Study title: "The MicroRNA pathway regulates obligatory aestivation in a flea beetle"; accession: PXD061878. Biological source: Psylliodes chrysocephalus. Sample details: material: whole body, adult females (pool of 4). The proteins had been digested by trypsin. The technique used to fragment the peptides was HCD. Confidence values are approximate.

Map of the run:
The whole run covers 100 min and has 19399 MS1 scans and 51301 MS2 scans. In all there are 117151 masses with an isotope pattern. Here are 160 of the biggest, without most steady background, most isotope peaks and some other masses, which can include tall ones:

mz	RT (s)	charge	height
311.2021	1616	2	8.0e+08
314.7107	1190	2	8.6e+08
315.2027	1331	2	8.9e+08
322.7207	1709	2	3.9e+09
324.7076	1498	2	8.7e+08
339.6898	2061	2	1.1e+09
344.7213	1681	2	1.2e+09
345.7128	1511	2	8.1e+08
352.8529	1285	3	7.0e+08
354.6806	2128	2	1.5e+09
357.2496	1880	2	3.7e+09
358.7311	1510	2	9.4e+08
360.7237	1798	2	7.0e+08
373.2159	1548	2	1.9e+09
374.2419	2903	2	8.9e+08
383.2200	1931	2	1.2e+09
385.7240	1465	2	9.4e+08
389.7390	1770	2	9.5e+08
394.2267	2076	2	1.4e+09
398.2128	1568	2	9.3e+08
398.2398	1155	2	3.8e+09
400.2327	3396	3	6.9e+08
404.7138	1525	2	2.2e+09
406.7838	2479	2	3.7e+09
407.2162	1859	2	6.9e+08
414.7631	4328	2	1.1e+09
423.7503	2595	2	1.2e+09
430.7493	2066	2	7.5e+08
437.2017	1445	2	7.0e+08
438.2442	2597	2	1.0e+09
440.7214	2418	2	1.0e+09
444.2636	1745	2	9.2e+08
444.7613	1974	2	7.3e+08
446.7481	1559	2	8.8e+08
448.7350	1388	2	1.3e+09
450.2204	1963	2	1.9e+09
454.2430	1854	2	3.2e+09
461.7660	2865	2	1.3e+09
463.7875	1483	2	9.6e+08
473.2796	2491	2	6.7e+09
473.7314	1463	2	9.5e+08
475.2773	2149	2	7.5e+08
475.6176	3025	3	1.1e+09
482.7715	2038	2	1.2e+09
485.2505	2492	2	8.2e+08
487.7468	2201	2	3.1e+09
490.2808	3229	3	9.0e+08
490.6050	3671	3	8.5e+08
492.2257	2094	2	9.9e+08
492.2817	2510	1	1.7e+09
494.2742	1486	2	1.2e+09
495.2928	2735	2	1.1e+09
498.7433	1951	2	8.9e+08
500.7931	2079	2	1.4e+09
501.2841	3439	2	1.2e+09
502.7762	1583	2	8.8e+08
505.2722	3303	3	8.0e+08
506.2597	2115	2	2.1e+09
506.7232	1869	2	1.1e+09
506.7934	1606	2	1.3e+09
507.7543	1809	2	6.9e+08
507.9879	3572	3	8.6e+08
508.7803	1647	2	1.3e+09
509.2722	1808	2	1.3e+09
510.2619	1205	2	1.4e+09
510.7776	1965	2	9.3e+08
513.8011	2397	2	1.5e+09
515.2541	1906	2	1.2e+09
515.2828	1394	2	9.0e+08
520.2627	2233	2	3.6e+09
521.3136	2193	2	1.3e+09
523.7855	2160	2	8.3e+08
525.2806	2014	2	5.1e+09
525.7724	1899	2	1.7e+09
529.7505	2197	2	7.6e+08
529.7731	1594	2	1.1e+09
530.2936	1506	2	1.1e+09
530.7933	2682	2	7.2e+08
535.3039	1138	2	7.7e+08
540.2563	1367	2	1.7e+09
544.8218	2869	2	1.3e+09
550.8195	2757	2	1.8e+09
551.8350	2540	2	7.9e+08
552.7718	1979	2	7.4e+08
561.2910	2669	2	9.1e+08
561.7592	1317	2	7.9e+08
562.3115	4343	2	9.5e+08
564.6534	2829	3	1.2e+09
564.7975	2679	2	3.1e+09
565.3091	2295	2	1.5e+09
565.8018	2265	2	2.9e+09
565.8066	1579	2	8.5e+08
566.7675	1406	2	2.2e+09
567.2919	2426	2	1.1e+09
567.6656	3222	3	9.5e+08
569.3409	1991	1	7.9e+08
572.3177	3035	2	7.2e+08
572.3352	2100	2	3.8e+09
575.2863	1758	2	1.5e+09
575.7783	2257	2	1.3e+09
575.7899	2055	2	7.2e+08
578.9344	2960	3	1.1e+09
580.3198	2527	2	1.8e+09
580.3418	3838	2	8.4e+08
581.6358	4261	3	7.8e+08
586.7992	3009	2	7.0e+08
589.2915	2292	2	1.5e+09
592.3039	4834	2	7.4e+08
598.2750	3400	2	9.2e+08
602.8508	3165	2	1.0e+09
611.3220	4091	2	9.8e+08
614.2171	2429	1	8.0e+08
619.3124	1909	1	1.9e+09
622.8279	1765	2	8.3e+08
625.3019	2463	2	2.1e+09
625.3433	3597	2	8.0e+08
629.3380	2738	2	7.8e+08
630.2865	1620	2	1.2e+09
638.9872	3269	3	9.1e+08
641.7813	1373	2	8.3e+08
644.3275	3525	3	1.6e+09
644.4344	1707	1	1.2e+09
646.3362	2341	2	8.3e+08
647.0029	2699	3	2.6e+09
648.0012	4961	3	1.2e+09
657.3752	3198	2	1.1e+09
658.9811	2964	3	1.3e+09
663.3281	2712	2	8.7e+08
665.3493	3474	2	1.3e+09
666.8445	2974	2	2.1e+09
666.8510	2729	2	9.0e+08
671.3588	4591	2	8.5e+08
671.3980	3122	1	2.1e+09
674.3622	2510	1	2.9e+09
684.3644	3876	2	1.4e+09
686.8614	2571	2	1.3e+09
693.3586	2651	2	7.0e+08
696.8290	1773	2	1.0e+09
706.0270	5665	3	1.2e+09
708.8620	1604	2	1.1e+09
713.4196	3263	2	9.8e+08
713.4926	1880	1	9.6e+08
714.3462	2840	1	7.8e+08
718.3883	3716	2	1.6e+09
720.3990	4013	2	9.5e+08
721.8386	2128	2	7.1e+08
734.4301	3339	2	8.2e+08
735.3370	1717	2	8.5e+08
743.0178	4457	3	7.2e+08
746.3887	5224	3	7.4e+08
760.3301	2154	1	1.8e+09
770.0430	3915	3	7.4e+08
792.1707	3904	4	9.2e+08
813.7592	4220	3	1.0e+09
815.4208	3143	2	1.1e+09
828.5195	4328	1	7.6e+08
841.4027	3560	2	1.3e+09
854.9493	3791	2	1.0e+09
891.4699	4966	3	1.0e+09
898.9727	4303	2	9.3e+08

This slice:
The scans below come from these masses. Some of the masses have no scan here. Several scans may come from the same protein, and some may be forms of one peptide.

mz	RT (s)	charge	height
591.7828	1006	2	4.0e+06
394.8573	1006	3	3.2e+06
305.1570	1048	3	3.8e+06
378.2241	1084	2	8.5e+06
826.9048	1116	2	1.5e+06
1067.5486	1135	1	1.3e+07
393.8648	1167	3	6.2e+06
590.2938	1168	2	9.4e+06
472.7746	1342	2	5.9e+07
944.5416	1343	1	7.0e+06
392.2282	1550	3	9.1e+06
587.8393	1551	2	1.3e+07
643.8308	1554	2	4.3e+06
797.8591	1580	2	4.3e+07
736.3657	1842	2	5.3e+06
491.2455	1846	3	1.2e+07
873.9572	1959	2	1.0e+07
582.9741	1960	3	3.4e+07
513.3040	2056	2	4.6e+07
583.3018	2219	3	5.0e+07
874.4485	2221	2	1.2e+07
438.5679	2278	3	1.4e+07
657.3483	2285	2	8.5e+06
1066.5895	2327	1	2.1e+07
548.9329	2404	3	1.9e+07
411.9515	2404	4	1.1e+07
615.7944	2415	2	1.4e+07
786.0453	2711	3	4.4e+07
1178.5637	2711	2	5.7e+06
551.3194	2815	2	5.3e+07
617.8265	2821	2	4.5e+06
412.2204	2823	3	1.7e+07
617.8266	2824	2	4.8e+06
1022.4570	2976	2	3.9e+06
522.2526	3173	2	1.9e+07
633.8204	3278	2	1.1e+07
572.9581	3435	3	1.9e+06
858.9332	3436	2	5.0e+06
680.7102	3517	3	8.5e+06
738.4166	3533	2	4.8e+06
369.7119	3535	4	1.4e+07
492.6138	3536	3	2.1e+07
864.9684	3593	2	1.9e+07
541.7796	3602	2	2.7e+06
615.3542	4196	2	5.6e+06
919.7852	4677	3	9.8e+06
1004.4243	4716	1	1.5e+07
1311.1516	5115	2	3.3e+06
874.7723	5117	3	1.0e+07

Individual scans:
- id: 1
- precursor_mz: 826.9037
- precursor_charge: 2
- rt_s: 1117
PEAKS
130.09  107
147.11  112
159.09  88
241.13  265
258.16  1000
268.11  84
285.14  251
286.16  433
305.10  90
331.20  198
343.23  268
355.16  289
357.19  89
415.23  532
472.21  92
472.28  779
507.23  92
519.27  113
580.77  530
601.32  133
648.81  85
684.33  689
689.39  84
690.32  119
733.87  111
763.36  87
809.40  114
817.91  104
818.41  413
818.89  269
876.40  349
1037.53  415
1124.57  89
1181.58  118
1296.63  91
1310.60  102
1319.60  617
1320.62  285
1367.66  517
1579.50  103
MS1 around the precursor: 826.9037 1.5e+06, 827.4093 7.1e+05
Match: WVADGSPNHSTGTPVK
Est. probability: 99%
Protein: Class II aldolase/adducin N-terminal domain-containing protein (PSYICH_LOCUS2914, A0A9P0G636)
Annotation: 130.09 y1-NH3, 147.11 y1, 159.09 W immonium, 258.16 a2, 286.16 b2, 343.23 y3, 357.19 b3, 472.21 b4, 519.27 y10++, 648.81 y13++, 684.33 y14++, 689.39 y7, 733.87 y15++, 809.40 y8-NH3, 817.91 prec-H2O++, 1037.53 y10, 1124.57 y11, 1181.58 y12, 1296.63 y13, 1310.60 b13, 1367.66 y14

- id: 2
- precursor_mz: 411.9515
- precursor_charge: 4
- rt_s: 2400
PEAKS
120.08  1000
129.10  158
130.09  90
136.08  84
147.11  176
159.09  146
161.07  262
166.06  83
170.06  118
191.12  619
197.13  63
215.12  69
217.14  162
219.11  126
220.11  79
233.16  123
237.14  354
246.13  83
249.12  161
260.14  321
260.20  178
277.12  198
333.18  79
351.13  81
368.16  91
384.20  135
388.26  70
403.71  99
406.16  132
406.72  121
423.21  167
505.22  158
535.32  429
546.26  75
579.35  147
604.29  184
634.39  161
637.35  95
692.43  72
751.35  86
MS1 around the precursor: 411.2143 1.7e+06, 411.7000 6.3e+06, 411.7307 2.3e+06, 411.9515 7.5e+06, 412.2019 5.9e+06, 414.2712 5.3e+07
Match: FEEINEAFHLMHK
Est. probability: 90%
Protein: S-(hydroxymethyl)glutathione dehydrogenase (PSYICH_LOCUS11903, A0A9P0CZV4)
Annotation: 120.08 F immonium, 129.10 y1-H2O, 130.09 y1-NH3, 147.11 y1, 249.12 a2, 277.12 b2, 333.18 y5++, 406.16 b3, 406.72 y6++

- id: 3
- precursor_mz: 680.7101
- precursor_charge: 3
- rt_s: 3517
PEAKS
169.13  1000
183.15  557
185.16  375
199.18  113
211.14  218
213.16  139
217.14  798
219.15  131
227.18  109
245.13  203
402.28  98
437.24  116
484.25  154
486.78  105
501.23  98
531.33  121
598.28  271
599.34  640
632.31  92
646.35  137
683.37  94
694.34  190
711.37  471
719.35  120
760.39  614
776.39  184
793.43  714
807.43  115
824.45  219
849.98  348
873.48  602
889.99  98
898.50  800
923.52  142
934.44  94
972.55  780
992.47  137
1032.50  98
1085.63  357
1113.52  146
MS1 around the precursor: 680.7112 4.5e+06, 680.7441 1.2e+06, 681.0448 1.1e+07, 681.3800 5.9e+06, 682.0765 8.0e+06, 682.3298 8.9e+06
Match: LMPLGTDNLIVINDEVRK
Est. probability: 99%
Protein: Class II aldolase/adducin N-terminal domain-containing protein (PSYICH_LOCUS2914, A0A9P0G636)
Annotation: 183.15 int PL-CO, 185.16 int IV-CO, 199.18 int LI-CO, 211.14 int PL, 213.16 int IV, 217.14 a2, 227.18 int LI, 245.13 b2, 402.28 y3, 437.24 y7++, 486.78 y8++, 531.33 y4, 598.28 int PLGTDN, 599.34 y16+++, 646.35 y5, 760.39 y6, 793.43 y14++, 849.98 y15++, 873.48 y7, 889.99 y16-NH3++, 898.50 y16++, 972.55 y8, 1085.63 y9

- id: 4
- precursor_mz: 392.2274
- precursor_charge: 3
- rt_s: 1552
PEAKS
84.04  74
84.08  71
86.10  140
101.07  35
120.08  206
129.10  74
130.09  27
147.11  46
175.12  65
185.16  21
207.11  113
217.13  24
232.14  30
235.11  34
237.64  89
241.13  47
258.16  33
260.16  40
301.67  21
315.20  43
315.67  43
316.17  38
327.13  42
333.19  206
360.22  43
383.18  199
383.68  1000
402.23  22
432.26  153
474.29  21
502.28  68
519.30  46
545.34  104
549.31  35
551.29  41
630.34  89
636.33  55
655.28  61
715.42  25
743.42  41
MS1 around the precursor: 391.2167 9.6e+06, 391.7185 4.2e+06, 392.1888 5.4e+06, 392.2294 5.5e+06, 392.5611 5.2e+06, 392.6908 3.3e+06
Match: TRPFQLVTGR
Est. probability: 99%
Protein: S-(hydroxymethyl)glutathione dehydrogenase (PSYICH_LOCUS11903, A0A9P0CZV4)
Annotation: 84.04 Q-NH3 immonium, 86.10 L/I immonium, 101.07 Q immonium, 120.08 F immonium, 175.12 y1, 232.14 y2, 241.13 b2-NH3, 258.16 b2, 315.67 b5++, 316.17 y3-NH3, 333.19 y3, 432.26 y4, 474.29 a4, 502.28 b4, 545.34 y5, 630.34 b5, 715.42 a6, 743.42 b6

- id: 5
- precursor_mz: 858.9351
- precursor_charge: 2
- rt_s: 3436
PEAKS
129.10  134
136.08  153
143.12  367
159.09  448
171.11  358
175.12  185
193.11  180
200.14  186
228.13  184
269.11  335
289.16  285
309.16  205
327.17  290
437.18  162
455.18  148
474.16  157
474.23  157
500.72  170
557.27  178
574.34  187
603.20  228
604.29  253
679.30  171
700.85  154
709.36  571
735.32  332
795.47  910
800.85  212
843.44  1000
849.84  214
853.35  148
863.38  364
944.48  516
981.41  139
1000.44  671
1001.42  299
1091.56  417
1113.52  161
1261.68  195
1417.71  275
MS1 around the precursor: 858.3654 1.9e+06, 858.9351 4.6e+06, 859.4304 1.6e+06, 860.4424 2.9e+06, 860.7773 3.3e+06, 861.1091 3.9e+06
Match: GIEPTQFTPGDGWIAK
Est. probability: 90%
Protein: Uncharacterized protein (PSYICH_LOCUS11331, A0A9P0CX47)
Annotation: 129.10 y1-H2O, 143.12 a2, 159.09 W immonium, 171.11 b2, 200.14 y2-H2O, 309.16 int PTQ-H2O, 327.17 int PTQ, 474.23 int PTQF, 574.34 y5, 700.85 y13-NH3++, 709.36 y13++, 843.44 y8, 944.48 y9, 1091.56 y10, 1417.71 y13

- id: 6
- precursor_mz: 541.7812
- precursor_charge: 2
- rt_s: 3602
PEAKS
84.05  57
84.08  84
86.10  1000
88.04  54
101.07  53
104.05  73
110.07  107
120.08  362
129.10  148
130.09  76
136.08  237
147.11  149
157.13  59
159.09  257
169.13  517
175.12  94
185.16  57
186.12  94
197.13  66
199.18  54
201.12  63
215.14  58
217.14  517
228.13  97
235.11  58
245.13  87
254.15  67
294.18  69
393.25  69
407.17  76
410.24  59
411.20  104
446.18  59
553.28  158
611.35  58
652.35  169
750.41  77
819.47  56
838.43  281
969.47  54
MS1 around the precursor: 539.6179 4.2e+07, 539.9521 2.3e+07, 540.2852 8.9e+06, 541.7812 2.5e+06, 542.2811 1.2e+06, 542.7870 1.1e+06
Match: LMWVC[Carbamidomethyl]FVK
Est. probability: 99%
Protein: Uncharacterized protein (PSYICH_LOCUS75, A0A9P0G6J4)
Annotation: 84.08 K-NH3 immonium, 86.10 L/I immonium, 104.05 M immonium, 120.08 F immonium, 129.10 y1-H2O, 130.09 y1-NH3, 147.11 y1, 159.09 W immonium, 217.14 a2, 245.13 b2, 393.25 y3, 407.17 int VC[Carbamidomethyl]F, 411.20 y6-NH3++, 446.18 int WVC[Carbamidomethyl], 553.28 y4, 652.35 y5, 838.43 y6, 969.47 y7

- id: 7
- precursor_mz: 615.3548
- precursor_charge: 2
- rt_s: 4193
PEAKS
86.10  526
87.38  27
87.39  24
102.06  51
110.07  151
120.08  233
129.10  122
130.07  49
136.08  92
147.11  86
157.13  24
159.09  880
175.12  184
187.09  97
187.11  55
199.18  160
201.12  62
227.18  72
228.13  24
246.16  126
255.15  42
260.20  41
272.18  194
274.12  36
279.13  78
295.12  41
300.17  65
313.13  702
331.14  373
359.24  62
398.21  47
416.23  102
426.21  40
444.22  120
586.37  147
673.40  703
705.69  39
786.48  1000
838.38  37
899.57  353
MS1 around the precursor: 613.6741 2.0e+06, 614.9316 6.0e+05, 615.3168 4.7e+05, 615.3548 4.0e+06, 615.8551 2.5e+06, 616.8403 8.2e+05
Match: GSWILSNLLAR
Est. probability: 99%
Protein: Uncharacterized protein (PSYICH_LOCUS568, A0A9P0CHT1)
Annotation: 86.10 L/I immonium, 159.09 W immonium, 175.12 y1, 199.18 int IL-CO, 201.12 int LS, 227.18 int IL, 228.13 int NL, 246.16 y2, 272.18 int WI-CO, 274.12 int SW, 300.17 int WI, 313.13 b3-H2O, 331.14 b3, 359.24 y3, 416.23 a4, 426.21 b4-H2O, 444.22 b4, 586.37 y5, 673.40 y6, 786.48 y7, 899.57 y8

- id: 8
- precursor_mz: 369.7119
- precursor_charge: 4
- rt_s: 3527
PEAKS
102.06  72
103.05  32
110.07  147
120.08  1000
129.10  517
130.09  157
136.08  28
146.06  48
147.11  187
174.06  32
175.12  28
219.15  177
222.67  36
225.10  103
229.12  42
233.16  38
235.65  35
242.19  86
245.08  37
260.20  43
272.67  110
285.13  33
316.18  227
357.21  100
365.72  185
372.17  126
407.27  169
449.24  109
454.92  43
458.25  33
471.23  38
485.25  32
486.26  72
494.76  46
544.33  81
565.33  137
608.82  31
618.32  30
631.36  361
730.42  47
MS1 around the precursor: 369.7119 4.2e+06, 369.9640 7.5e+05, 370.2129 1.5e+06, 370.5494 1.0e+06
Match: LKLDEFVSHFLK
Est. probability: 99%
Protein: S-(hydroxymethyl)glutathione dehydrogenase (PSYICH_LOCUS11903, A0A9P0CZV4)
Annotation: 102.06 E immonium, 110.07 H immonium, 120.08 F immonium, 129.10 y1-H2O, 130.09 y1-NH3, 147.11 y1, 225.10 int SH, 229.12 int LD, 235.65 b4++, 242.19 b2, 245.08 int DE, 260.20 y2, 272.67 y4++, 285.13 int HF, 316.18 y5++, 357.21 int KLD, 365.72 y6++, 372.17 int SHF, 407.27 y3, 454.92 y11+++, 471.23 int FVSH, 485.25 int SHFL, 486.26 int KLDE, 494.76 y8-H2O++, 544.33 y4, 608.82 b10++, 631.36 y5, 730.42 y6

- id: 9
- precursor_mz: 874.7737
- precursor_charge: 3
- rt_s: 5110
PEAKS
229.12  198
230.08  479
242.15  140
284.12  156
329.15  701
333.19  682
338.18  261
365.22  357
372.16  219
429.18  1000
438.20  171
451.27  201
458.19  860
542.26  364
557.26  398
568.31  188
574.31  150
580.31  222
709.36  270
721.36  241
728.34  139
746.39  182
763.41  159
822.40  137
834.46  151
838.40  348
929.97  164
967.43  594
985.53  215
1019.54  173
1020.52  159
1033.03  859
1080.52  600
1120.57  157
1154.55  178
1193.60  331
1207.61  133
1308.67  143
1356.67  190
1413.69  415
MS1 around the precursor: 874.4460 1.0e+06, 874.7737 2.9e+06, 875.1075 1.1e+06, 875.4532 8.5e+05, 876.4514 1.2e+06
Match: NDVEVPPAVSSLGYLLEEEELYR isolated at M+1
Est. probability: 99%
Protein: Class II aldolase/adducin N-terminal domain-containing protein (PSYICH_LOCUS2914, A0A9P0G636)
Annotation: 229.12 int VE, 230.08 b2, 329.15 b3, 338.18 y2, 365.22 int VPPA, 451.27 y3, 458.19 b4, 557.26 b5, 580.31 y4, 822.40 b8, 838.40 y6, 967.43 y7, 1033.03 y18++, 1080.52 y8, 1193.60 y9, 1356.67 y10, 1413.69 y11

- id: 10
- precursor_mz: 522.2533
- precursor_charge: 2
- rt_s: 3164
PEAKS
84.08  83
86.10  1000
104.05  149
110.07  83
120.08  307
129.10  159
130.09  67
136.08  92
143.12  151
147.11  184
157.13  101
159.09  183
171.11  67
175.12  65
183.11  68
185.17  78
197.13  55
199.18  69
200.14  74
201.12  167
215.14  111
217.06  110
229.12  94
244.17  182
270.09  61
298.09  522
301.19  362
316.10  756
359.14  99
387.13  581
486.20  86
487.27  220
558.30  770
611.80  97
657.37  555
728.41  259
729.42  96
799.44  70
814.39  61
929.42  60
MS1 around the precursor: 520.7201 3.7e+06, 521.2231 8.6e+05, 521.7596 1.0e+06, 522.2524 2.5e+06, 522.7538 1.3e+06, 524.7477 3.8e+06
Match: C[Pyro-carbamidomethyl]TAAVAWGPK
Est. probability: 75%
Protein: S-(hydroxymethyl)glutathione dehydrogenase (PSYICH_LOCUS11903, A0A9P0CZV4), if the peptide is right
Annotation: 84.08 K-NH3 immonium, 129.10 y1-H2O, 130.09 y1-NH3, 143.12 int AV-CO, 147.11 y1, 159.09 W immonium, 171.11 int AV, 217.06 a2, 244.17 y2, 298.09 b3-H2O, 301.19 y3, 316.10 b3, 359.14 a4, 387.13 b4, 486.20 b5, 487.27 y4, 558.30 y5, 657.37 y6, 728.41 y7, 799.44 y8

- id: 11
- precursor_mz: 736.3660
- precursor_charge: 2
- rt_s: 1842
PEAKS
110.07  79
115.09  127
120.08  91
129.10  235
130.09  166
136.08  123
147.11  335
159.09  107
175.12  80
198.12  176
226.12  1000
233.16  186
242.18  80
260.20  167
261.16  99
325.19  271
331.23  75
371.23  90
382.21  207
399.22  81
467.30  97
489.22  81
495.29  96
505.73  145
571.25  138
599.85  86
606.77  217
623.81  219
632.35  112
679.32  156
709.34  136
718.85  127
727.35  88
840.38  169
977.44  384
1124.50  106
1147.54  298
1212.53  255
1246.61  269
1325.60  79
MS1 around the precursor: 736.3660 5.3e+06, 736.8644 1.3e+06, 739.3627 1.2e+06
Match: PQVGIHMSC[Carbamidomethyl]MAIK
Est. probability: 99%
Protein: Uncharacterized protein (PSYICH_LOCUS75, A0A9P0G6J4)
Annotation: 110.07 H immonium, 129.10 y1-H2O, 130.09 y1-NH3, 147.11 y1, 198.12 a2, 226.12 b2, 242.18 y2-H2O, 260.20 y2, 325.19 b3, 331.23 y3, 382.21 b4, 467.30 a5, 489.22 y8++, 495.29 b5, 505.73 b9++, 571.25 b10++, 606.77 b11++, 623.81 y11++, 632.35 b6, 679.32 y12-NH3++, 709.34 y6, 727.35 prec-H2O++, 840.38 y7, 977.44 y8, 1147.54 y10, 1212.53 b11, 1246.61 y11, 1325.60 b12

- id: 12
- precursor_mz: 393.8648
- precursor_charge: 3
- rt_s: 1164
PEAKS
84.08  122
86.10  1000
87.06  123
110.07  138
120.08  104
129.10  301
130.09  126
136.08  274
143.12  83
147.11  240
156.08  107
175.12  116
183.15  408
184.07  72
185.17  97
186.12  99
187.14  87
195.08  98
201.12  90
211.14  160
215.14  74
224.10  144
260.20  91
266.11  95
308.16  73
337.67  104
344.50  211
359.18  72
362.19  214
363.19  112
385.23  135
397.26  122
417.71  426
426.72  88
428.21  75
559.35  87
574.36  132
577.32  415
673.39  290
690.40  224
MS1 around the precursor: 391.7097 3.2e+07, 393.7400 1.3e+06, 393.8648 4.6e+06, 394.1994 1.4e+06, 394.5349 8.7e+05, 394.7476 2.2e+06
Match: NNVEYYHKL
Est. probability: 98%
Protein: Uncharacterized protein (PSYICH_LOCUS75, A0A9P0G6J4)
Annotation: 84.08 K-NH3 immonium, 86.10 L/I immonium, 87.06 a1, 110.07 H immonium, 136.08 Y immonium, 260.20 y2, 362.19 y5++, 397.26 y3, 417.71 y6-H2O++, 426.72 y6++

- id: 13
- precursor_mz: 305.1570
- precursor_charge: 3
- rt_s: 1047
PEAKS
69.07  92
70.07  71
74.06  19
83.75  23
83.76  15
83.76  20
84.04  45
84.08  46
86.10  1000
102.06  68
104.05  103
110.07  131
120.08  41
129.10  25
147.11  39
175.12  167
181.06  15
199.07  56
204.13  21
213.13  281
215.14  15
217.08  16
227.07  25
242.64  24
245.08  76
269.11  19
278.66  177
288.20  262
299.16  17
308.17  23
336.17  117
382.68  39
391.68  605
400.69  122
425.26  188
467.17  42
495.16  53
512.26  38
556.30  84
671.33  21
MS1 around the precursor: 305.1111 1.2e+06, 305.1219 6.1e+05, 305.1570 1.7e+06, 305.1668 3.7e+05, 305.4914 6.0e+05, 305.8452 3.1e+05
Match: IEDMHIR
Est. probability: 99%
Protein: Class II aldolase/adducin N-terminal domain-containing protein (PSYICH_LOCUS2914, A0A9P0G636)
Annotation: 84.04 E-H2O immonium, 86.10 L/I immonium, 102.06 E immonium, 104.05 M immonium, 110.07 H immonium, 175.12 y1, 213.13 y3++, 215.14 a2, 217.08 int ED-CO, 227.07 int ED-H2O, 245.08 int ED, 269.11 int MH, 278.66 y4++, 288.20 y2, 336.17 y5++, 391.68 y6-H2O++, 400.69 y6++, 425.26 y3, 556.30 y4, 671.33 y5

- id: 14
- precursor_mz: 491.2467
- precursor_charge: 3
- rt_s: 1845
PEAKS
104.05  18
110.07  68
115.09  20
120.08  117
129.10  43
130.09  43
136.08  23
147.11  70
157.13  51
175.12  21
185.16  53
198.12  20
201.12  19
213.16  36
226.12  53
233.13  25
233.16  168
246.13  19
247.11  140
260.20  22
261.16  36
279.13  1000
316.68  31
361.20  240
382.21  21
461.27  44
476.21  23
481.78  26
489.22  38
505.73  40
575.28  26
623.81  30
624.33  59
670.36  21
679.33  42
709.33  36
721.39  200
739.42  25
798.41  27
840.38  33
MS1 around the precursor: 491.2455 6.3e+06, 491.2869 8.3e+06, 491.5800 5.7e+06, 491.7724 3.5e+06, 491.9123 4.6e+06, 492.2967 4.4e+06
The same neutral mass as scan 11, in a different charge state and at about the same time. The peaks in common include scan 11's b4, b9++, y1, y2, y6, y7, y8++ and y11++.
Match: PQVGIHMSC[Carbamidomethyl]MAIK
Est. probability: 99%
Protein: Uncharacterized protein (PSYICH_LOCUS75, A0A9P0G6J4)
Annotation: 104.05 M immonium, 110.07 H immonium, 129.10 y1-H2O, 130.09 y1-NH3, 147.11 y1, 198.12 a2, 226.12 b2, 260.20 y2, 316.68 b6++, 382.21 b4, 489.22 y8++, 505.73 b9++, 623.81 y11++, 679.33 y12-NH3++, 709.33 y6, 840.38 y7

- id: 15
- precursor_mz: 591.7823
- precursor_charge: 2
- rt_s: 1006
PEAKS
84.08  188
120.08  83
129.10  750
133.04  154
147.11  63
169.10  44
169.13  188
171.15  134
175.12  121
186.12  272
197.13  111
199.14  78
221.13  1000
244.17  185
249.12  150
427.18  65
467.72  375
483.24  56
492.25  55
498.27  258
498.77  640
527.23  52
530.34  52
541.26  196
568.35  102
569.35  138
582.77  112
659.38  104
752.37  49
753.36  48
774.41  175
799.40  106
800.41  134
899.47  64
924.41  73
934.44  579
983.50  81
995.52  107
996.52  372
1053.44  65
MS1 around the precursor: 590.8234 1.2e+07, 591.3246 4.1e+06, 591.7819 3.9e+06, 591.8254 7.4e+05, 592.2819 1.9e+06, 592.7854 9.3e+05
Match: TFC[Carbamidomethyl]DENKLR
Est. probability: 99%
Protein: Uncharacterized protein (PSYICH_LOCUS75, A0A9P0G6J4)
Annotation: 84.08 K-NH3 immonium, 120.08 F immonium, 133.04 C(cam) immonium, 175.12 y1, 221.13 a2, 249.12 b2, 467.72 y7++, 530.34 y4, 541.26 y8++, 582.77 prec-H2O++, 659.38 y5, 774.41 y6, 934.44 y7

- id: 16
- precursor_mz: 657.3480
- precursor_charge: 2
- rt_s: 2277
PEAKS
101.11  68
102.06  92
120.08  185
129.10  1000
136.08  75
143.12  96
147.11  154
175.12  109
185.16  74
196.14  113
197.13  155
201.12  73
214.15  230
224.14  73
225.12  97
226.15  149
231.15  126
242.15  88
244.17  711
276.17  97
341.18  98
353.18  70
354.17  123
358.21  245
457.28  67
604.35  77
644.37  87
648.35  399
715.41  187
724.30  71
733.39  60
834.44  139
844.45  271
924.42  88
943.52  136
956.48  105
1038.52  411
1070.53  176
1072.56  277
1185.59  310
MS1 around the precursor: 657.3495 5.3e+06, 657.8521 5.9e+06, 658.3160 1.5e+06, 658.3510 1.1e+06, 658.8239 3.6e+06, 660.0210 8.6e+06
Match: KFGFTEFVNPK
Est. probability: 99%
Protein: S-(hydroxymethyl)glutathione dehydrogenase (PSYICH_LOCUS11903, A0A9P0CZV4)
Annotation: 101.11 a1, 102.06 E immonium, 120.08 F immonium, 129.10 y1-H2O, 147.11 y1, 226.15 y2-H2O, 244.17 y2, 276.17 b2, 341.18 y3-NH3, 358.21 y3, 457.28 y4, 604.35 y5, 733.39 y6, 834.44 y7, 956.48 b8, 1038.52 y9, 1070.53 b9, 1185.59 y10

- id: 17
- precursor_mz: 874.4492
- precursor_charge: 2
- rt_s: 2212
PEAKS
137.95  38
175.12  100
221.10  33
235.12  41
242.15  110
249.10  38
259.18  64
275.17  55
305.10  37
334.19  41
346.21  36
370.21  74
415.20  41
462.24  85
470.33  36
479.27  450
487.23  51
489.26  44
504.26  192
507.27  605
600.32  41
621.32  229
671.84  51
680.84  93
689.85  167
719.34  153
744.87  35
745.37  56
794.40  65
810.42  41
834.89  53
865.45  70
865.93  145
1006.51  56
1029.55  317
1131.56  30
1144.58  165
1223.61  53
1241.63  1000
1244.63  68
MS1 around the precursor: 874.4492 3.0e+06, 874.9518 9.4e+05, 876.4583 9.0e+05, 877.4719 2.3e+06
Match: AGLQHPN[Deamidated]GQLNIPTMR
Est. probability: 99%
Protein: Uncharacterized protein (PSYICH_LOCUS75, A0A9P0G6J4)
Annotation: 175.12 y1, 235.12 int HP, 242.15 b3, 370.21 b4, 479.27 a5, 487.23 y4-NH3, 489.26 b5-H2O, 504.26 y4, 507.27 b5, 600.32 y5-NH3, 621.32 y11++, 680.84 y12-H2O++, 689.85 y12++, 719.34 b7, 744.87 y13-H2O++, 745.37 y13-NH3++, 810.42 y14++, 865.45 prec-H2O++, 865.93 prec-NH3++, 1029.55 y9, 1131.56 b11, 1144.58 y10, 1223.61 y11-H2O, 1241.63 y11, 1244.63 b12

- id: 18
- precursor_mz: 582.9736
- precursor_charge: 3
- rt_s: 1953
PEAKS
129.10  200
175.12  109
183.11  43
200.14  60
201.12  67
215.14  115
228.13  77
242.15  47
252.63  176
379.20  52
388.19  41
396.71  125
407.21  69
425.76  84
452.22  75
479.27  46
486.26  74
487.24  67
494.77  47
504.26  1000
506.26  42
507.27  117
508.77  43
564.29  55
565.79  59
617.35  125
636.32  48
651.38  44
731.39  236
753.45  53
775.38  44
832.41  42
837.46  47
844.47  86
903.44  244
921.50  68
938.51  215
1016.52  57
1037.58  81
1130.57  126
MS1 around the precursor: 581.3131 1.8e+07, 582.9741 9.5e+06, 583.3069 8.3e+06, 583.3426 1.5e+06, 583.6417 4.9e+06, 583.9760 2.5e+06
Against scan 17, this peptide measures about 0.98 Da lighter. Recurring here: scan 17's b3, b5, y1 and y4. Moved by the same mass: that scan's b11 to 1130.57.
Match: AGLQHPNGQLNIPTMR
Est. probability: 99%
Protein: Uncharacterized protein (PSYICH_LOCUS75, A0A9P0G6J4)
Annotation: 175.12 y1, 200.14 int LN-CO, 228.13 int LN, 242.15 b3, 252.63 y4++, 388.19 b8++, 407.21 y3, 452.22 b9++, 479.27 a5, 487.24 y4-NH3, 504.26 y4, 507.27 b5, 508.77 b10++, 565.79 b11++, 617.35 y5, 731.39 y6, 775.38 b8, 844.47 y7, 903.44 b9, 1016.52 b10, 1130.57 b11

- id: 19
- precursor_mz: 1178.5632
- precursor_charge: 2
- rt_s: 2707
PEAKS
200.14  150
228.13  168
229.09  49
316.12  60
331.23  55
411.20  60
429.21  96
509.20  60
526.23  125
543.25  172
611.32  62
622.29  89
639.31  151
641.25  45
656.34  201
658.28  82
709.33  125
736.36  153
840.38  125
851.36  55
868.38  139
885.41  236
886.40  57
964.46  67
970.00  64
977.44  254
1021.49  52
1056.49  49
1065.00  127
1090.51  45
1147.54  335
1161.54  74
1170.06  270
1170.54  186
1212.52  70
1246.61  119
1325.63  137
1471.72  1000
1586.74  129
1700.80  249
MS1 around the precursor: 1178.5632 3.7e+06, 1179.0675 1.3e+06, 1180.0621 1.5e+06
Against scan 11, the neutral mass is about 884.39 Da heavier. The peaks in common include that scan's y3, y6, y7, y8, y10 and y11.
Match: NLSNNINDPQVGIHMSC[Carbamidomethyl]MAIK
Est. probability: 99%
Protein: Uncharacterized protein (PSYICH_LOCUS75, A0A9P0G6J4)
Annotation: 200.14 a2, 228.13 b2, 229.09 int NN, 316.12 int SNN, 331.23 y3, 411.20 b4-H2O, 429.21 b4, 526.23 b5-NH3, 543.25 b5, 639.31 b6-NH3, 656.34 b6, 709.33 y6, 736.36 y13++, 840.38 y7, 868.38 b8-NH3, 885.41 b8, 964.46 y17++, 977.44 y8, 1021.49 y18++, 1056.49 y19-NH3++, 1065.00 y19++, 1090.51 y9, 1147.54 y10, 1170.06 prec-NH3++, 1246.61 y11, 1471.72 y13, 1586.74 y14, 1700.80 y15

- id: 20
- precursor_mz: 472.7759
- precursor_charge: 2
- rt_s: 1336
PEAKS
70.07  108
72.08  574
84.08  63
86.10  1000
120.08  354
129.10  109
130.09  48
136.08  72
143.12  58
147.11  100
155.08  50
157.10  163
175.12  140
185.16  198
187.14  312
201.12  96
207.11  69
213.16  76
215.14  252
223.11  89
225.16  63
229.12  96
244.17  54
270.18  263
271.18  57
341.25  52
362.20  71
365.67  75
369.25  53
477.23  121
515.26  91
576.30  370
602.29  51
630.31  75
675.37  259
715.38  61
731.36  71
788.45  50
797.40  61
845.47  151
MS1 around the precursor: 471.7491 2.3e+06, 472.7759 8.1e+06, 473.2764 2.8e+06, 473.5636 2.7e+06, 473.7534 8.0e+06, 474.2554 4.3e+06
Match: VGLVVDQSK
Est. probability: 99%
Protein: Uncharacterized protein (PSYICH_LOCUS75, A0A9P0G6J4)
Annotation: 72.08 V immonium, 84.08 K-NH3 immonium, 86.10 L/I immonium, 129.10 a2, 130.09 y1-NH3, 147.11 y1, 157.10 b2, 185.16 int LV-CO, 213.16 int LV, 270.18 b3, 341.25 a4, 362.20 y3, 369.25 b4, 477.23 y4, 576.30 y5, 675.37 y6, 788.45 y7, 845.47 y8

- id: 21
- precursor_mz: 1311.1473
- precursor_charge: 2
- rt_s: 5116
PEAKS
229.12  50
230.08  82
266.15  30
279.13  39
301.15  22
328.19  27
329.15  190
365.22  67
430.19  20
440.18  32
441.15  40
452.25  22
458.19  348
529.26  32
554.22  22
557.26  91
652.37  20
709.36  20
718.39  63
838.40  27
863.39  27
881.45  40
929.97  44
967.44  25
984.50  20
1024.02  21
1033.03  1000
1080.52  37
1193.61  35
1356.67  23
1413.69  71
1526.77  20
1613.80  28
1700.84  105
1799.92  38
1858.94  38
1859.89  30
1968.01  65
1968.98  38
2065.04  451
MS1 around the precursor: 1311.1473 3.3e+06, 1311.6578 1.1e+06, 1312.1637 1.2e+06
Match: NDVEVPPAVSSLGYLLEEEELYR
Est. probability: 99%
Protein: Class II aldolase/adducin N-terminal domain-containing protein (PSYICH_LOCUS2914, A0A9P0G636)
Annotation: 229.12 int VE, 230.08 b2, 266.15 int PPA, 301.15 a3, 328.19 int VEV, 329.15 b3, 365.22 int VPPA, 430.19 a4, 440.18 b4-H2O, 452.25 int PPAVS, 458.19 b4, 529.26 a5, 557.26 b5, 838.40 y6, 967.44 y7, 984.50 y17++, 1024.02 y18-H2O++, 1033.03 y18++, 1080.52 y8, 1193.61 y9, 1356.67 y10, 1413.69 y11, 1526.77 y12, 1613.80 y13, 1700.84 y14, 1799.92 y15, 1968.01 y17, 2065.04 y18

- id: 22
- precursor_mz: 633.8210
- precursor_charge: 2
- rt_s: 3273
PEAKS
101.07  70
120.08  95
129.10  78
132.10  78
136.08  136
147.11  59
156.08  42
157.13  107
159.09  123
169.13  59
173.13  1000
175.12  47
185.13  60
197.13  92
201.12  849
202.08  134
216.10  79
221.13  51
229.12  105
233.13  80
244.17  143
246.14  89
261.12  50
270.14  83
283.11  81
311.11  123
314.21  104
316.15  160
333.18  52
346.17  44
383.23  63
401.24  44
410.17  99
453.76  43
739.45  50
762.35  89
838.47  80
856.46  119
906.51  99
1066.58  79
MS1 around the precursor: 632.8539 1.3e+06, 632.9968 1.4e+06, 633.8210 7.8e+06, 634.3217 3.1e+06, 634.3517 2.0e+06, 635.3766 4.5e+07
Match: TVLSFGNSQSNL
Est. probability: 99%
Protein: S-(hydroxymethyl)glutathione dehydrogenase (PSYICH_LOCUS11903, A0A9P0CZV4)
Annotation: 101.07 Q immonium, 120.08 F immonium, 132.10 y1, 173.13 a2, 201.12 b2, 202.08 int NS, 216.10 int SQ, 229.12 y2-NH3, 246.14 y2, 314.21 b3, 316.15 y3-NH3, 333.18 y3, 383.23 b4-H2O, 401.24 b4

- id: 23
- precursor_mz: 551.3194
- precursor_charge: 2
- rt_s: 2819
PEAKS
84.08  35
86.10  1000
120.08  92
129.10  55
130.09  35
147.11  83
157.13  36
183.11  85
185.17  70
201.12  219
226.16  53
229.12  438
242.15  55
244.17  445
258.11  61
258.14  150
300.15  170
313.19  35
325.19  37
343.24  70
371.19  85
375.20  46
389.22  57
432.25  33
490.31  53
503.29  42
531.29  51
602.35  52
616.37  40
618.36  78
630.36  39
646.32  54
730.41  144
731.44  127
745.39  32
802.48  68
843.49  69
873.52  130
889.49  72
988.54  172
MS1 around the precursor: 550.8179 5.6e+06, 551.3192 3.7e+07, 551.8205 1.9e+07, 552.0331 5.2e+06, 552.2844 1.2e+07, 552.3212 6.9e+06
Match: IDAALQFVPK
Est. probability: 99%
Protein: Class II aldolase/adducin N-terminal domain-containing protein (PSYICH_LOCUS2914, A0A9P0G636)
Annotation: 84.08 K-NH3 immonium, 86.10 L/I immonium, 120.08 F immonium, 129.10 y1-H2O, 130.09 y1-NH3, 147.11 y1, 201.12 a2, 226.16 y2-H2O, 229.12 b2, 242.15 int LQ, 244.17 y2, 258.11 int DAA, 300.15 b3, 313.19 int ALQ, 343.24 y3, 371.19 b4, 389.22 int LQF, 490.31 y4, 618.36 y5, 802.48 y7, 873.52 y8, 988.54 y9

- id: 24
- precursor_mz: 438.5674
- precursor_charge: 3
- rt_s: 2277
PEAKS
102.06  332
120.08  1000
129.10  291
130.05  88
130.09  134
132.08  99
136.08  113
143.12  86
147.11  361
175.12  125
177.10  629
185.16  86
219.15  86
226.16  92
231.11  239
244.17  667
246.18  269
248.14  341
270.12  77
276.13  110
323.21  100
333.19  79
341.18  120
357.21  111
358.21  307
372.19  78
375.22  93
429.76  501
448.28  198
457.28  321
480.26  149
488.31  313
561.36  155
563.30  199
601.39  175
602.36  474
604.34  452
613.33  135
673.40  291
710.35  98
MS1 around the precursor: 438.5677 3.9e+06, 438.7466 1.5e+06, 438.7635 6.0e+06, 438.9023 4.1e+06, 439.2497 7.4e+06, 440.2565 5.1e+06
Same neutral mass as scan 16, at another charge and at about the same time. The peaks in common include scan 16's y1, y2, y3, y4 and y5.
Match: KFGFTEFVNPK
Est. probability: 99%
Protein: S-(hydroxymethyl)glutathione dehydrogenase (PSYICH_LOCUS11903, A0A9P0CZV4)
Annotation: 102.06 E immonium, 120.08 F immonium, 129.10 y1-H2O, 130.09 y1-NH3, 147.11 y1, 226.16 y2-H2O, 244.17 y2, 333.19 b3, 341.18 y3-NH3, 358.21 y3, 457.28 y4, 480.26 b4, 563.30 b5-H2O, 604.34 y5, 710.35 b6

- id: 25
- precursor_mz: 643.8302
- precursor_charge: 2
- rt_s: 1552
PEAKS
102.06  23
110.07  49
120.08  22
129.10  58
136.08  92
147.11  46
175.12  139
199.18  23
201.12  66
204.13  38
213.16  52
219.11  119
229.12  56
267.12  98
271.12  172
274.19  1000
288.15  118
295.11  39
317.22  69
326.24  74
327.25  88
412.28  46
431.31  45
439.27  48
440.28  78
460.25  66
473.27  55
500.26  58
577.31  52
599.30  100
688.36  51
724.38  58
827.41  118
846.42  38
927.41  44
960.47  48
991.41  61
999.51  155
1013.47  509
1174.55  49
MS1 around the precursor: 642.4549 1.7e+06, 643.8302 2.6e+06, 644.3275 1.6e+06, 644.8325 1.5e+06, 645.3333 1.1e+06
Match: MRPVDIDADVR
Est. probability: 99%
Protein: Class II aldolase/adducin N-terminal domain-containing protein (PSYICH_LOCUS2914, A0A9P0G636)
Annotation: 175.12 y1, 201.12 int DI-CO, 229.12 int DI, 271.12 b2-NH3, 274.19 y2, 288.15 b2, 460.25 y4, 500.26 y9++, 599.30 b5, 688.36 y6, 827.41 b7, 999.51 y9, 1013.47 b9

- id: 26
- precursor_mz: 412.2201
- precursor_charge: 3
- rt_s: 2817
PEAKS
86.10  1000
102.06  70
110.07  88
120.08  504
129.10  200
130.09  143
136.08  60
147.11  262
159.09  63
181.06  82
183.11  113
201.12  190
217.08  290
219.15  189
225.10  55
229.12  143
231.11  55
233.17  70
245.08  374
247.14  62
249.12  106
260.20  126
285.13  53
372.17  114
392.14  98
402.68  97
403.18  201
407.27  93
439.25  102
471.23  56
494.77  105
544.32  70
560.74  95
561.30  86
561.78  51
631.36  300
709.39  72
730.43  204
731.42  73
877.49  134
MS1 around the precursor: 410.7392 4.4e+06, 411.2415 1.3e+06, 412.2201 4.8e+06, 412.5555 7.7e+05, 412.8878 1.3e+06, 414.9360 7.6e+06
Relative to scan 8, the neutral mass is about 241.18 Da lighter. Shared peaks include scan 8's y1, y2, y3, y4, y5 and y6.
Match: LDEFVSHFLK
Est. probability: 99%
Protein: S-(hydroxymethyl)glutathione dehydrogenase (PSYICH_LOCUS11903, A0A9P0CZV4)
Annotation: 86.10 L/I immonium, 102.06 E immonium, 110.07 H immonium, 120.08 F immonium, 129.10 y1-H2O, 130.09 y1-NH3, 147.11 y1, 201.12 a2, 217.08 int DE-CO, 219.15 int FV-CO, 225.10 int SH, 229.12 b2, 245.08 int DE, 247.14 int FV, 260.20 y2, 285.13 int HF, 372.17 int SHF, 392.14 int DEF, 407.27 y3, 439.25 y7++, 471.23 int FVSH, 494.77 y8-H2O++, 544.32 y4, 631.36 y5, 730.43 y6, 877.49 y7

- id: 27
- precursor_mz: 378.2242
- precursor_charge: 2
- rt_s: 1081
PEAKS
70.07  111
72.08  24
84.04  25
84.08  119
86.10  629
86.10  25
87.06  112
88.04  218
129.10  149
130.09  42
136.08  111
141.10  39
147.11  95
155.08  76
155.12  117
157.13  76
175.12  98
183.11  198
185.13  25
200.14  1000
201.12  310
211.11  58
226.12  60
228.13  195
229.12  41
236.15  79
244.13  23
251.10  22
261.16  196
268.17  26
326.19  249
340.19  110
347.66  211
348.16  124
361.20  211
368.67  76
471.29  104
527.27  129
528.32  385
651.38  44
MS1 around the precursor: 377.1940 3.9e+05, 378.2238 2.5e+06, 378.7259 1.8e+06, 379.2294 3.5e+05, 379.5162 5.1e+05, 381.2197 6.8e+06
Match: NLGPINK
Est. probability: 90%
Protein: Class II aldolase/adducin N-terminal domain-containing protein (PSYICH_LOCUS2914, A0A9P0G636)
Annotation: 70.07 P immonium, 84.08 K-NH3 immonium, 86.10 L/I immonium, 87.06 a1, 129.10 y1-H2O, 130.09 y1-NH3, 147.11 y1, 155.08 int GP, 200.14 a2, 211.11 b2-NH3, 228.13 b2, 236.15 y4++, 244.13 y2-NH3, 261.16 y2, 268.17 int LGP, 471.29 y4, 528.32 y5

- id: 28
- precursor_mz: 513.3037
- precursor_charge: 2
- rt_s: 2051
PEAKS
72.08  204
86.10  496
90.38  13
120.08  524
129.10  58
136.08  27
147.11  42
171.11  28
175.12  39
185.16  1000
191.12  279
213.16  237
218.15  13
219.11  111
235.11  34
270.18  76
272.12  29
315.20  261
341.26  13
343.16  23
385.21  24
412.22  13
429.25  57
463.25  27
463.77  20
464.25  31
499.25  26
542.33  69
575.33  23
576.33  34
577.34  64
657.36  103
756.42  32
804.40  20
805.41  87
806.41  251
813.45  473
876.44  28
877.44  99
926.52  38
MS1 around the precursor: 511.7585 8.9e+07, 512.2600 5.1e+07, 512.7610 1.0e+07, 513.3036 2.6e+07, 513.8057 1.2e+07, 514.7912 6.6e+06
Match: VIGVDLNPAK
Est. probability: 99%
Protein: S-(hydroxymethyl)glutathione dehydrogenase (PSYICH_LOCUS11903, A0A9P0CZV4)
Annotation: 72.08 V immonium, 86.10 L/I immonium, 129.10 y1-H2O, 147.11 y1, 171.11 int IG, 185.16 a2, 213.16 b2, 218.15 y2, 270.18 b3, 272.12 int GVD, 315.20 y3, 343.16 int DLN, 385.21 int IGVD, 412.22 y4-NH3, 429.25 y4, 463.77 y9++, 542.33 y5, 657.36 y6, 756.42 y7, 813.45 y8, 926.52 y9

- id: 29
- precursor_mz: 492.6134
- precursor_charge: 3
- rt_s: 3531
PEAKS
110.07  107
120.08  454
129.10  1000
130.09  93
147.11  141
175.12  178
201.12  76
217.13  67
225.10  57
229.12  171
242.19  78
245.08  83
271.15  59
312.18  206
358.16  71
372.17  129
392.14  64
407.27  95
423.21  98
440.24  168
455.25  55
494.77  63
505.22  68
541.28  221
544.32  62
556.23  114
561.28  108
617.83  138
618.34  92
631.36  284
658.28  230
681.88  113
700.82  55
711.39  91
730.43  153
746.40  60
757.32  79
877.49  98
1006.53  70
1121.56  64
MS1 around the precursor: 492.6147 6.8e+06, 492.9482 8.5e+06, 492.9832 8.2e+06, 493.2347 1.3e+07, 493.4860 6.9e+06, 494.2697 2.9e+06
The same neutral mass as scan 8, in a different charge state and at about the same time. The peaks in common include that scan's b2, y1, y3, y4, y5 and y6.
Match: LKLDEFVSHFLK
Est. probability: 99%
Protein: S-(hydroxymethyl)glutathione dehydrogenase (PSYICH_LOCUS11903, A0A9P0CZV4)
Annotation: 110.07 H immonium, 120.08 F immonium, 129.10 y1-H2O, 130.09 y1-NH3, 147.11 y1, 242.19 b2, 358.16 int LDE, 372.17 int SHF, 392.14 int DEF, 407.27 y3, 494.77 y8-H2O++, 544.32 y4, 561.28 y9++, 617.83 y10++, 631.36 y5, 681.88 y11++, 730.43 y6, 746.40 b6, 877.49 y7, 1006.53 y8, 1121.56 y9

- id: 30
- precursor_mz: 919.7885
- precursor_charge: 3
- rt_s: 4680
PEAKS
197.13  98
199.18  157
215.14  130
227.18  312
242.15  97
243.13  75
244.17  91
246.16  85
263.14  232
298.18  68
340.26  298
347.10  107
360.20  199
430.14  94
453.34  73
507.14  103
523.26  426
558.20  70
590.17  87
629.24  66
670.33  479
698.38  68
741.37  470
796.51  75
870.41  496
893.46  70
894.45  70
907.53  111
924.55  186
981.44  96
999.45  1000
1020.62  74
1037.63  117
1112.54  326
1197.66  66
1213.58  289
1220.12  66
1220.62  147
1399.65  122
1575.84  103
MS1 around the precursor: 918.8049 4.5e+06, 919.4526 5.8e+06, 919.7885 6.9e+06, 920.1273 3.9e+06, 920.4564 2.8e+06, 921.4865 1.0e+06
Match: ILLLTNQGALC[Carbamidomethyl]C[Carbamidomethyl]GETIEEAFYNAR isolated at M+1
Est. probability: 99%
Protein: Class II aldolase/adducin N-terminal domain-containing protein (PSYICH_LOCUS2914, A0A9P0G636)
Annotation: 197.13 int LT-H2O, 199.18 a2, 215.14 int LT, 227.18 b2, 242.15 int GAL, 243.13 int IE, 246.16 y2, 340.26 b3, 347.10 int C[Carbamidomethyl]GE, 360.20 y3, 453.34 b4, 507.14 int C[Carbamidomethyl]C[Carbamidomethyl]GE, 523.26 y4, 670.33 y5, 741.37 y6, 870.41 y7, 907.53 b9-NH3, 924.55 b9, 981.44 y8-H2O, 999.45 y8, 1037.63 b10, 1112.54 y9, 1197.66 b11, 1213.58 y10, 1399.65 y12

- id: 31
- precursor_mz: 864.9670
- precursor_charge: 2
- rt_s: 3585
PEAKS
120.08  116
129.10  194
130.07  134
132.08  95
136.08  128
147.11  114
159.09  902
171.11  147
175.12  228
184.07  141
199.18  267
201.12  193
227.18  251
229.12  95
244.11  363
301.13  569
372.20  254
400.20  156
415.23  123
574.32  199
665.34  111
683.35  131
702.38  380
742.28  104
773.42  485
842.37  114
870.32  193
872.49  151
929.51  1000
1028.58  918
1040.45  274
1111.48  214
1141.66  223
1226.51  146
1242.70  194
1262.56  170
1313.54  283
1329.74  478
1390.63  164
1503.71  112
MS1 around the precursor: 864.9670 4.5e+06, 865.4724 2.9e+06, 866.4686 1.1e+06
Match: GWGVSTIVGVAGAGQEIK
Est. probability: 99%
Protein: S-(hydroxymethyl)glutathione dehydrogenase (PSYICH_LOCUS11903, A0A9P0CZV4)
Annotation: 129.10 y1-H2O, 147.11 y1, 159.09 W immonium, 171.11 int VA, 244.11 b2, 301.13 b3, 372.20 a4, 400.20 b4, 574.32 y5, 683.35 b7-H2O, 702.38 y7, 773.42 y8, 872.49 y9, 929.51 y10, 1028.58 y11, 1141.66 y12, 1242.70 y13, 1329.74 y14

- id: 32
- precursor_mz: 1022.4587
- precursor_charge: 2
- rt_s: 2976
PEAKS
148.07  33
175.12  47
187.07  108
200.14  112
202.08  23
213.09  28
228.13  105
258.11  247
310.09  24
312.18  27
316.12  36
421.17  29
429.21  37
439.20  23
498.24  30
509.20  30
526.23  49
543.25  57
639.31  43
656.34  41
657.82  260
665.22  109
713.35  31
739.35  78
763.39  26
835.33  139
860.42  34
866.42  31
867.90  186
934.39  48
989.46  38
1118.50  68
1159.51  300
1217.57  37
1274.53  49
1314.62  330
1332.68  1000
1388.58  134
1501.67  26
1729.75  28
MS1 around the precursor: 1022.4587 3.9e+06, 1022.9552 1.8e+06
Relative to scan 19, the neutral mass is about 312.21 Da lighter. Shared peaks include scan 19's b2, b4, b5 and b6. Shifted by that mass: that scan's y8 to 665.22 (y5 here), y10 to 835.33 (y7 here), y11 to 934.39 (y8 here), y13 to 1159.51 (y10 here), y14 to 1274.53 (y11 here).
Match: NLSNNINDPQVGIHMSC[Carbamidomethyl]M
Est. probability: 99%
Protein: Uncharacterized protein (PSYICH_LOCUS75, A0A9P0G6J4)
Annotation: 200.14 a2, 228.13 b2, 310.09 y2, 316.12 int SNN, 429.21 b4, 543.25 b5, 639.31 b6-NH3, 656.34 b6, 665.22 y5, 835.33 y7, 934.39 y8, 1159.51 y10, 1274.53 y11, 1388.58 y12, 1501.67 y13, 1729.75 y15

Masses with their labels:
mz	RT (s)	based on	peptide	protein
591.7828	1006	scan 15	TFC[Carbamidomethyl]DENKLR	Uncharacterized protein (A0A9P0G6J4)
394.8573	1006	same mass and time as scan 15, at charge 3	TFC[Carbamidomethyl]DENKLR	Uncharacterized protein (A0A9P0G6J4)
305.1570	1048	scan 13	IEDMHIR	Class II aldolase/adducin N-terminal domain-containing protein (A0A9P0G636)
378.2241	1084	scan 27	NLGPINK	Class II aldolase/adducin N-terminal domain-containing protein (A0A9P0G636)
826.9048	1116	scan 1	WVADGSPNHSTGTPVK	Class II aldolase/adducin N-terminal domain-containing protein (A0A9P0G636)
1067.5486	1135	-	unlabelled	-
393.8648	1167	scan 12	NNVEYYHKL	Uncharacterized protein (A0A9P0G6J4)
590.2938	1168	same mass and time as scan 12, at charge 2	NNVEYYHKL	Uncharacterized protein (A0A9P0G6J4)
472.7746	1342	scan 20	VGLVVDQSK	Uncharacterized protein (A0A9P0G6J4)
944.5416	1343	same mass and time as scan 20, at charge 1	VGLVVDQSK	Uncharacterized protein (A0A9P0G6J4)
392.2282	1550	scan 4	TRPFQLVTGR	S-(hydroxymethyl)glutathione dehydrogenase (A0A9P0CZV4)
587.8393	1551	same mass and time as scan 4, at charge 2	TRPFQLVTGR	S-(hydroxymethyl)glutathione dehydrogenase (A0A9P0CZV4)
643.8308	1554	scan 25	MRPVDIDADVR	Class II aldolase/adducin N-terminal domain-containing protein (A0A9P0G636)
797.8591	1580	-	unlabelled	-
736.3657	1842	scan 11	PQVGIHMSC[Carbamidomethyl]MAIK	Uncharacterized protein (A0A9P0G6J4)
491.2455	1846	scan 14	PQVGIHMSC[Carbamidomethyl]MAIK	Uncharacterized protein (A0A9P0G6J4)
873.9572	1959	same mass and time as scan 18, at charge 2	AGLQHPNGQLNIPTMR	Uncharacterized protein (A0A9P0G6J4)
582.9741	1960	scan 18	AGLQHPNGQLNIPTMR	Uncharacterized protein (A0A9P0G6J4)
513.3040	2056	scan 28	VIGVDLNPAK	S-(hydroxymethyl)glutathione dehydrogenase (A0A9P0CZV4)
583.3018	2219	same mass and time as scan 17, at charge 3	AGLQHPN[Deamidated]GQLNIPTMR	Uncharacterized protein (A0A9P0G6J4)
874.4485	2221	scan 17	AGLQHPN[Deamidated]GQLNIPTMR	Uncharacterized protein (A0A9P0G6J4)
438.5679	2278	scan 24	KFGFTEFVNPK	S-(hydroxymethyl)glutathione dehydrogenase (A0A9P0CZV4)
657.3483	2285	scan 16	KFGFTEFVNPK	S-(hydroxymethyl)glutathione dehydrogenase (A0A9P0CZV4)
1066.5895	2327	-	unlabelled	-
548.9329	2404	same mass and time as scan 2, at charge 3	FEEINEAFHLMHK	S-(hydroxymethyl)glutathione dehydrogenase (A0A9P0CZV4)
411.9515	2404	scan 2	FEEINEAFHLMHK	S-(hydroxymethyl)glutathione dehydrogenase (A0A9P0CZV4)
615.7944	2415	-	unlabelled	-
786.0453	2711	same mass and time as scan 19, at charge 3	NLSNNINDPQVGIHMSC[Carbamidomethyl]MAIK	Uncharacterized protein (A0A9P0G6J4)
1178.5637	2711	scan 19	NLSNNINDPQVGIHMSC[Carbamidomethyl]MAIK	Uncharacterized protein (A0A9P0G6J4)
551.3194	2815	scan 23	IDAALQFVPK	Class II aldolase/adducin N-terminal domain-containing protein (A0A9P0G636)
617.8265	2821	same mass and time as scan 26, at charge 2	LDEFVSHFLK	S-(hydroxymethyl)glutathione dehydrogenase (A0A9P0CZV4)
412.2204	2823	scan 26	LDEFVSHFLK	S-(hydroxymethyl)glutathione dehydrogenase (A0A9P0CZV4)
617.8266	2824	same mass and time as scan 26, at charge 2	LDEFVSHFLK	S-(hydroxymethyl)glutathione dehydrogenase (A0A9P0CZV4)
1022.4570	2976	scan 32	NLSNNINDPQVGIHMSC[Carbamidomethyl]M	Uncharacterized protein (A0A9P0G6J4)
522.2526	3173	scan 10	C[Pyro-carbamidomethyl]TAAVAWGPK (uncertain)	S-(hydroxymethyl)glutathione dehydrogenase (A0A9P0CZV4), if the peptide is right
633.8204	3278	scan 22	TVLSFGNSQSNL	S-(hydroxymethyl)glutathione dehydrogenase (A0A9P0CZV4)
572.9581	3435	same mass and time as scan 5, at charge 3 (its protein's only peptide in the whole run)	GIEPTQFTPGDGWIAK	Uncharacterized protein (A0A9P0CX47) (rests on one peptide)
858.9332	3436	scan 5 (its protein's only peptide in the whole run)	GIEPTQFTPGDGWIAK	Uncharacterized protein (A0A9P0CX47) (rests on one peptide)
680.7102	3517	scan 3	LMPLGTDNLIVINDEVRK	Class II aldolase/adducin N-terminal domain-containing protein (A0A9P0G636)
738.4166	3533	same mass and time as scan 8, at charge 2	LKLDEFVSHFLK	S-(hydroxymethyl)glutathione dehydrogenase (A0A9P0CZV4)
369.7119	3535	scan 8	LKLDEFVSHFLK	S-(hydroxymethyl)glutathione dehydrogenase (A0A9P0CZV4)
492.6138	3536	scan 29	LKLDEFVSHFLK	S-(hydroxymethyl)glutathione dehydrogenase (A0A9P0CZV4)
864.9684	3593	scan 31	GWGVSTIVGVAGAGQEIK	S-(hydroxymethyl)glutathione dehydrogenase (A0A9P0CZV4)
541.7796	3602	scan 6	LMWVC[Carbamidomethyl]FVK	Uncharacterized protein (A0A9P0G6J4)
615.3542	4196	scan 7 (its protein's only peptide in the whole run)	GSWILSNLLAR	Uncharacterized protein (A0A9P0CHT1) (rests on one peptide)
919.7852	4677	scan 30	ILLLTNQGALC[Carbamidomethyl]C[Carbamidomethyl]GETIEEAFYNAR isolated at M+1	Class II aldolase/adducin N-terminal domain-containing protein (A0A9P0G636)
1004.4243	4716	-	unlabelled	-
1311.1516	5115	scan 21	NDVEVPPAVSSLGYLLEEEELYR	Class II aldolase/adducin N-terminal domain-containing protein (A0A9P0G636)
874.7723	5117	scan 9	NDVEVPPAVSSLGYLLEEEELYR isolated at M+1	Class II aldolase/adducin N-terminal domain-containing protein (A0A9P0G636)

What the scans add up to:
- Scans 1, 3, 9, 13, 21, 23, 25, 27 and 30: 8 peptides of Class II aldolase/adducin N-terminal domain-containing protein (PSYICH_LOCUS2914, A0A9P0G636). These scans cover residues 26-36, 263-293, 305-322, 391-413, 458-483 and 611-617 of its 1289 residues.
- Scans 2, 4, 8, 16, 22, 24, 26, 28, 29 and 31: 8 peptides of S-(hydroxymethyl)glutathione dehydrogenase (PSYICH_LOCUS11903, A0A9P0CZV4). These scans cover residues 221-230, 236-246, 287-314, 342-366 and 372-383 of its 383 residues. Scan 10 may belong here too.
- Scans 6, 11, 12, 14, 15, 17, 18, 19, 20 and 32: 8 peptides of Uncharacterized protein (PSYICH_LOCUS75, A0A9P0G6J4). These scans cover residues 39-84, 87-95 and 116-132 of its 132 residues.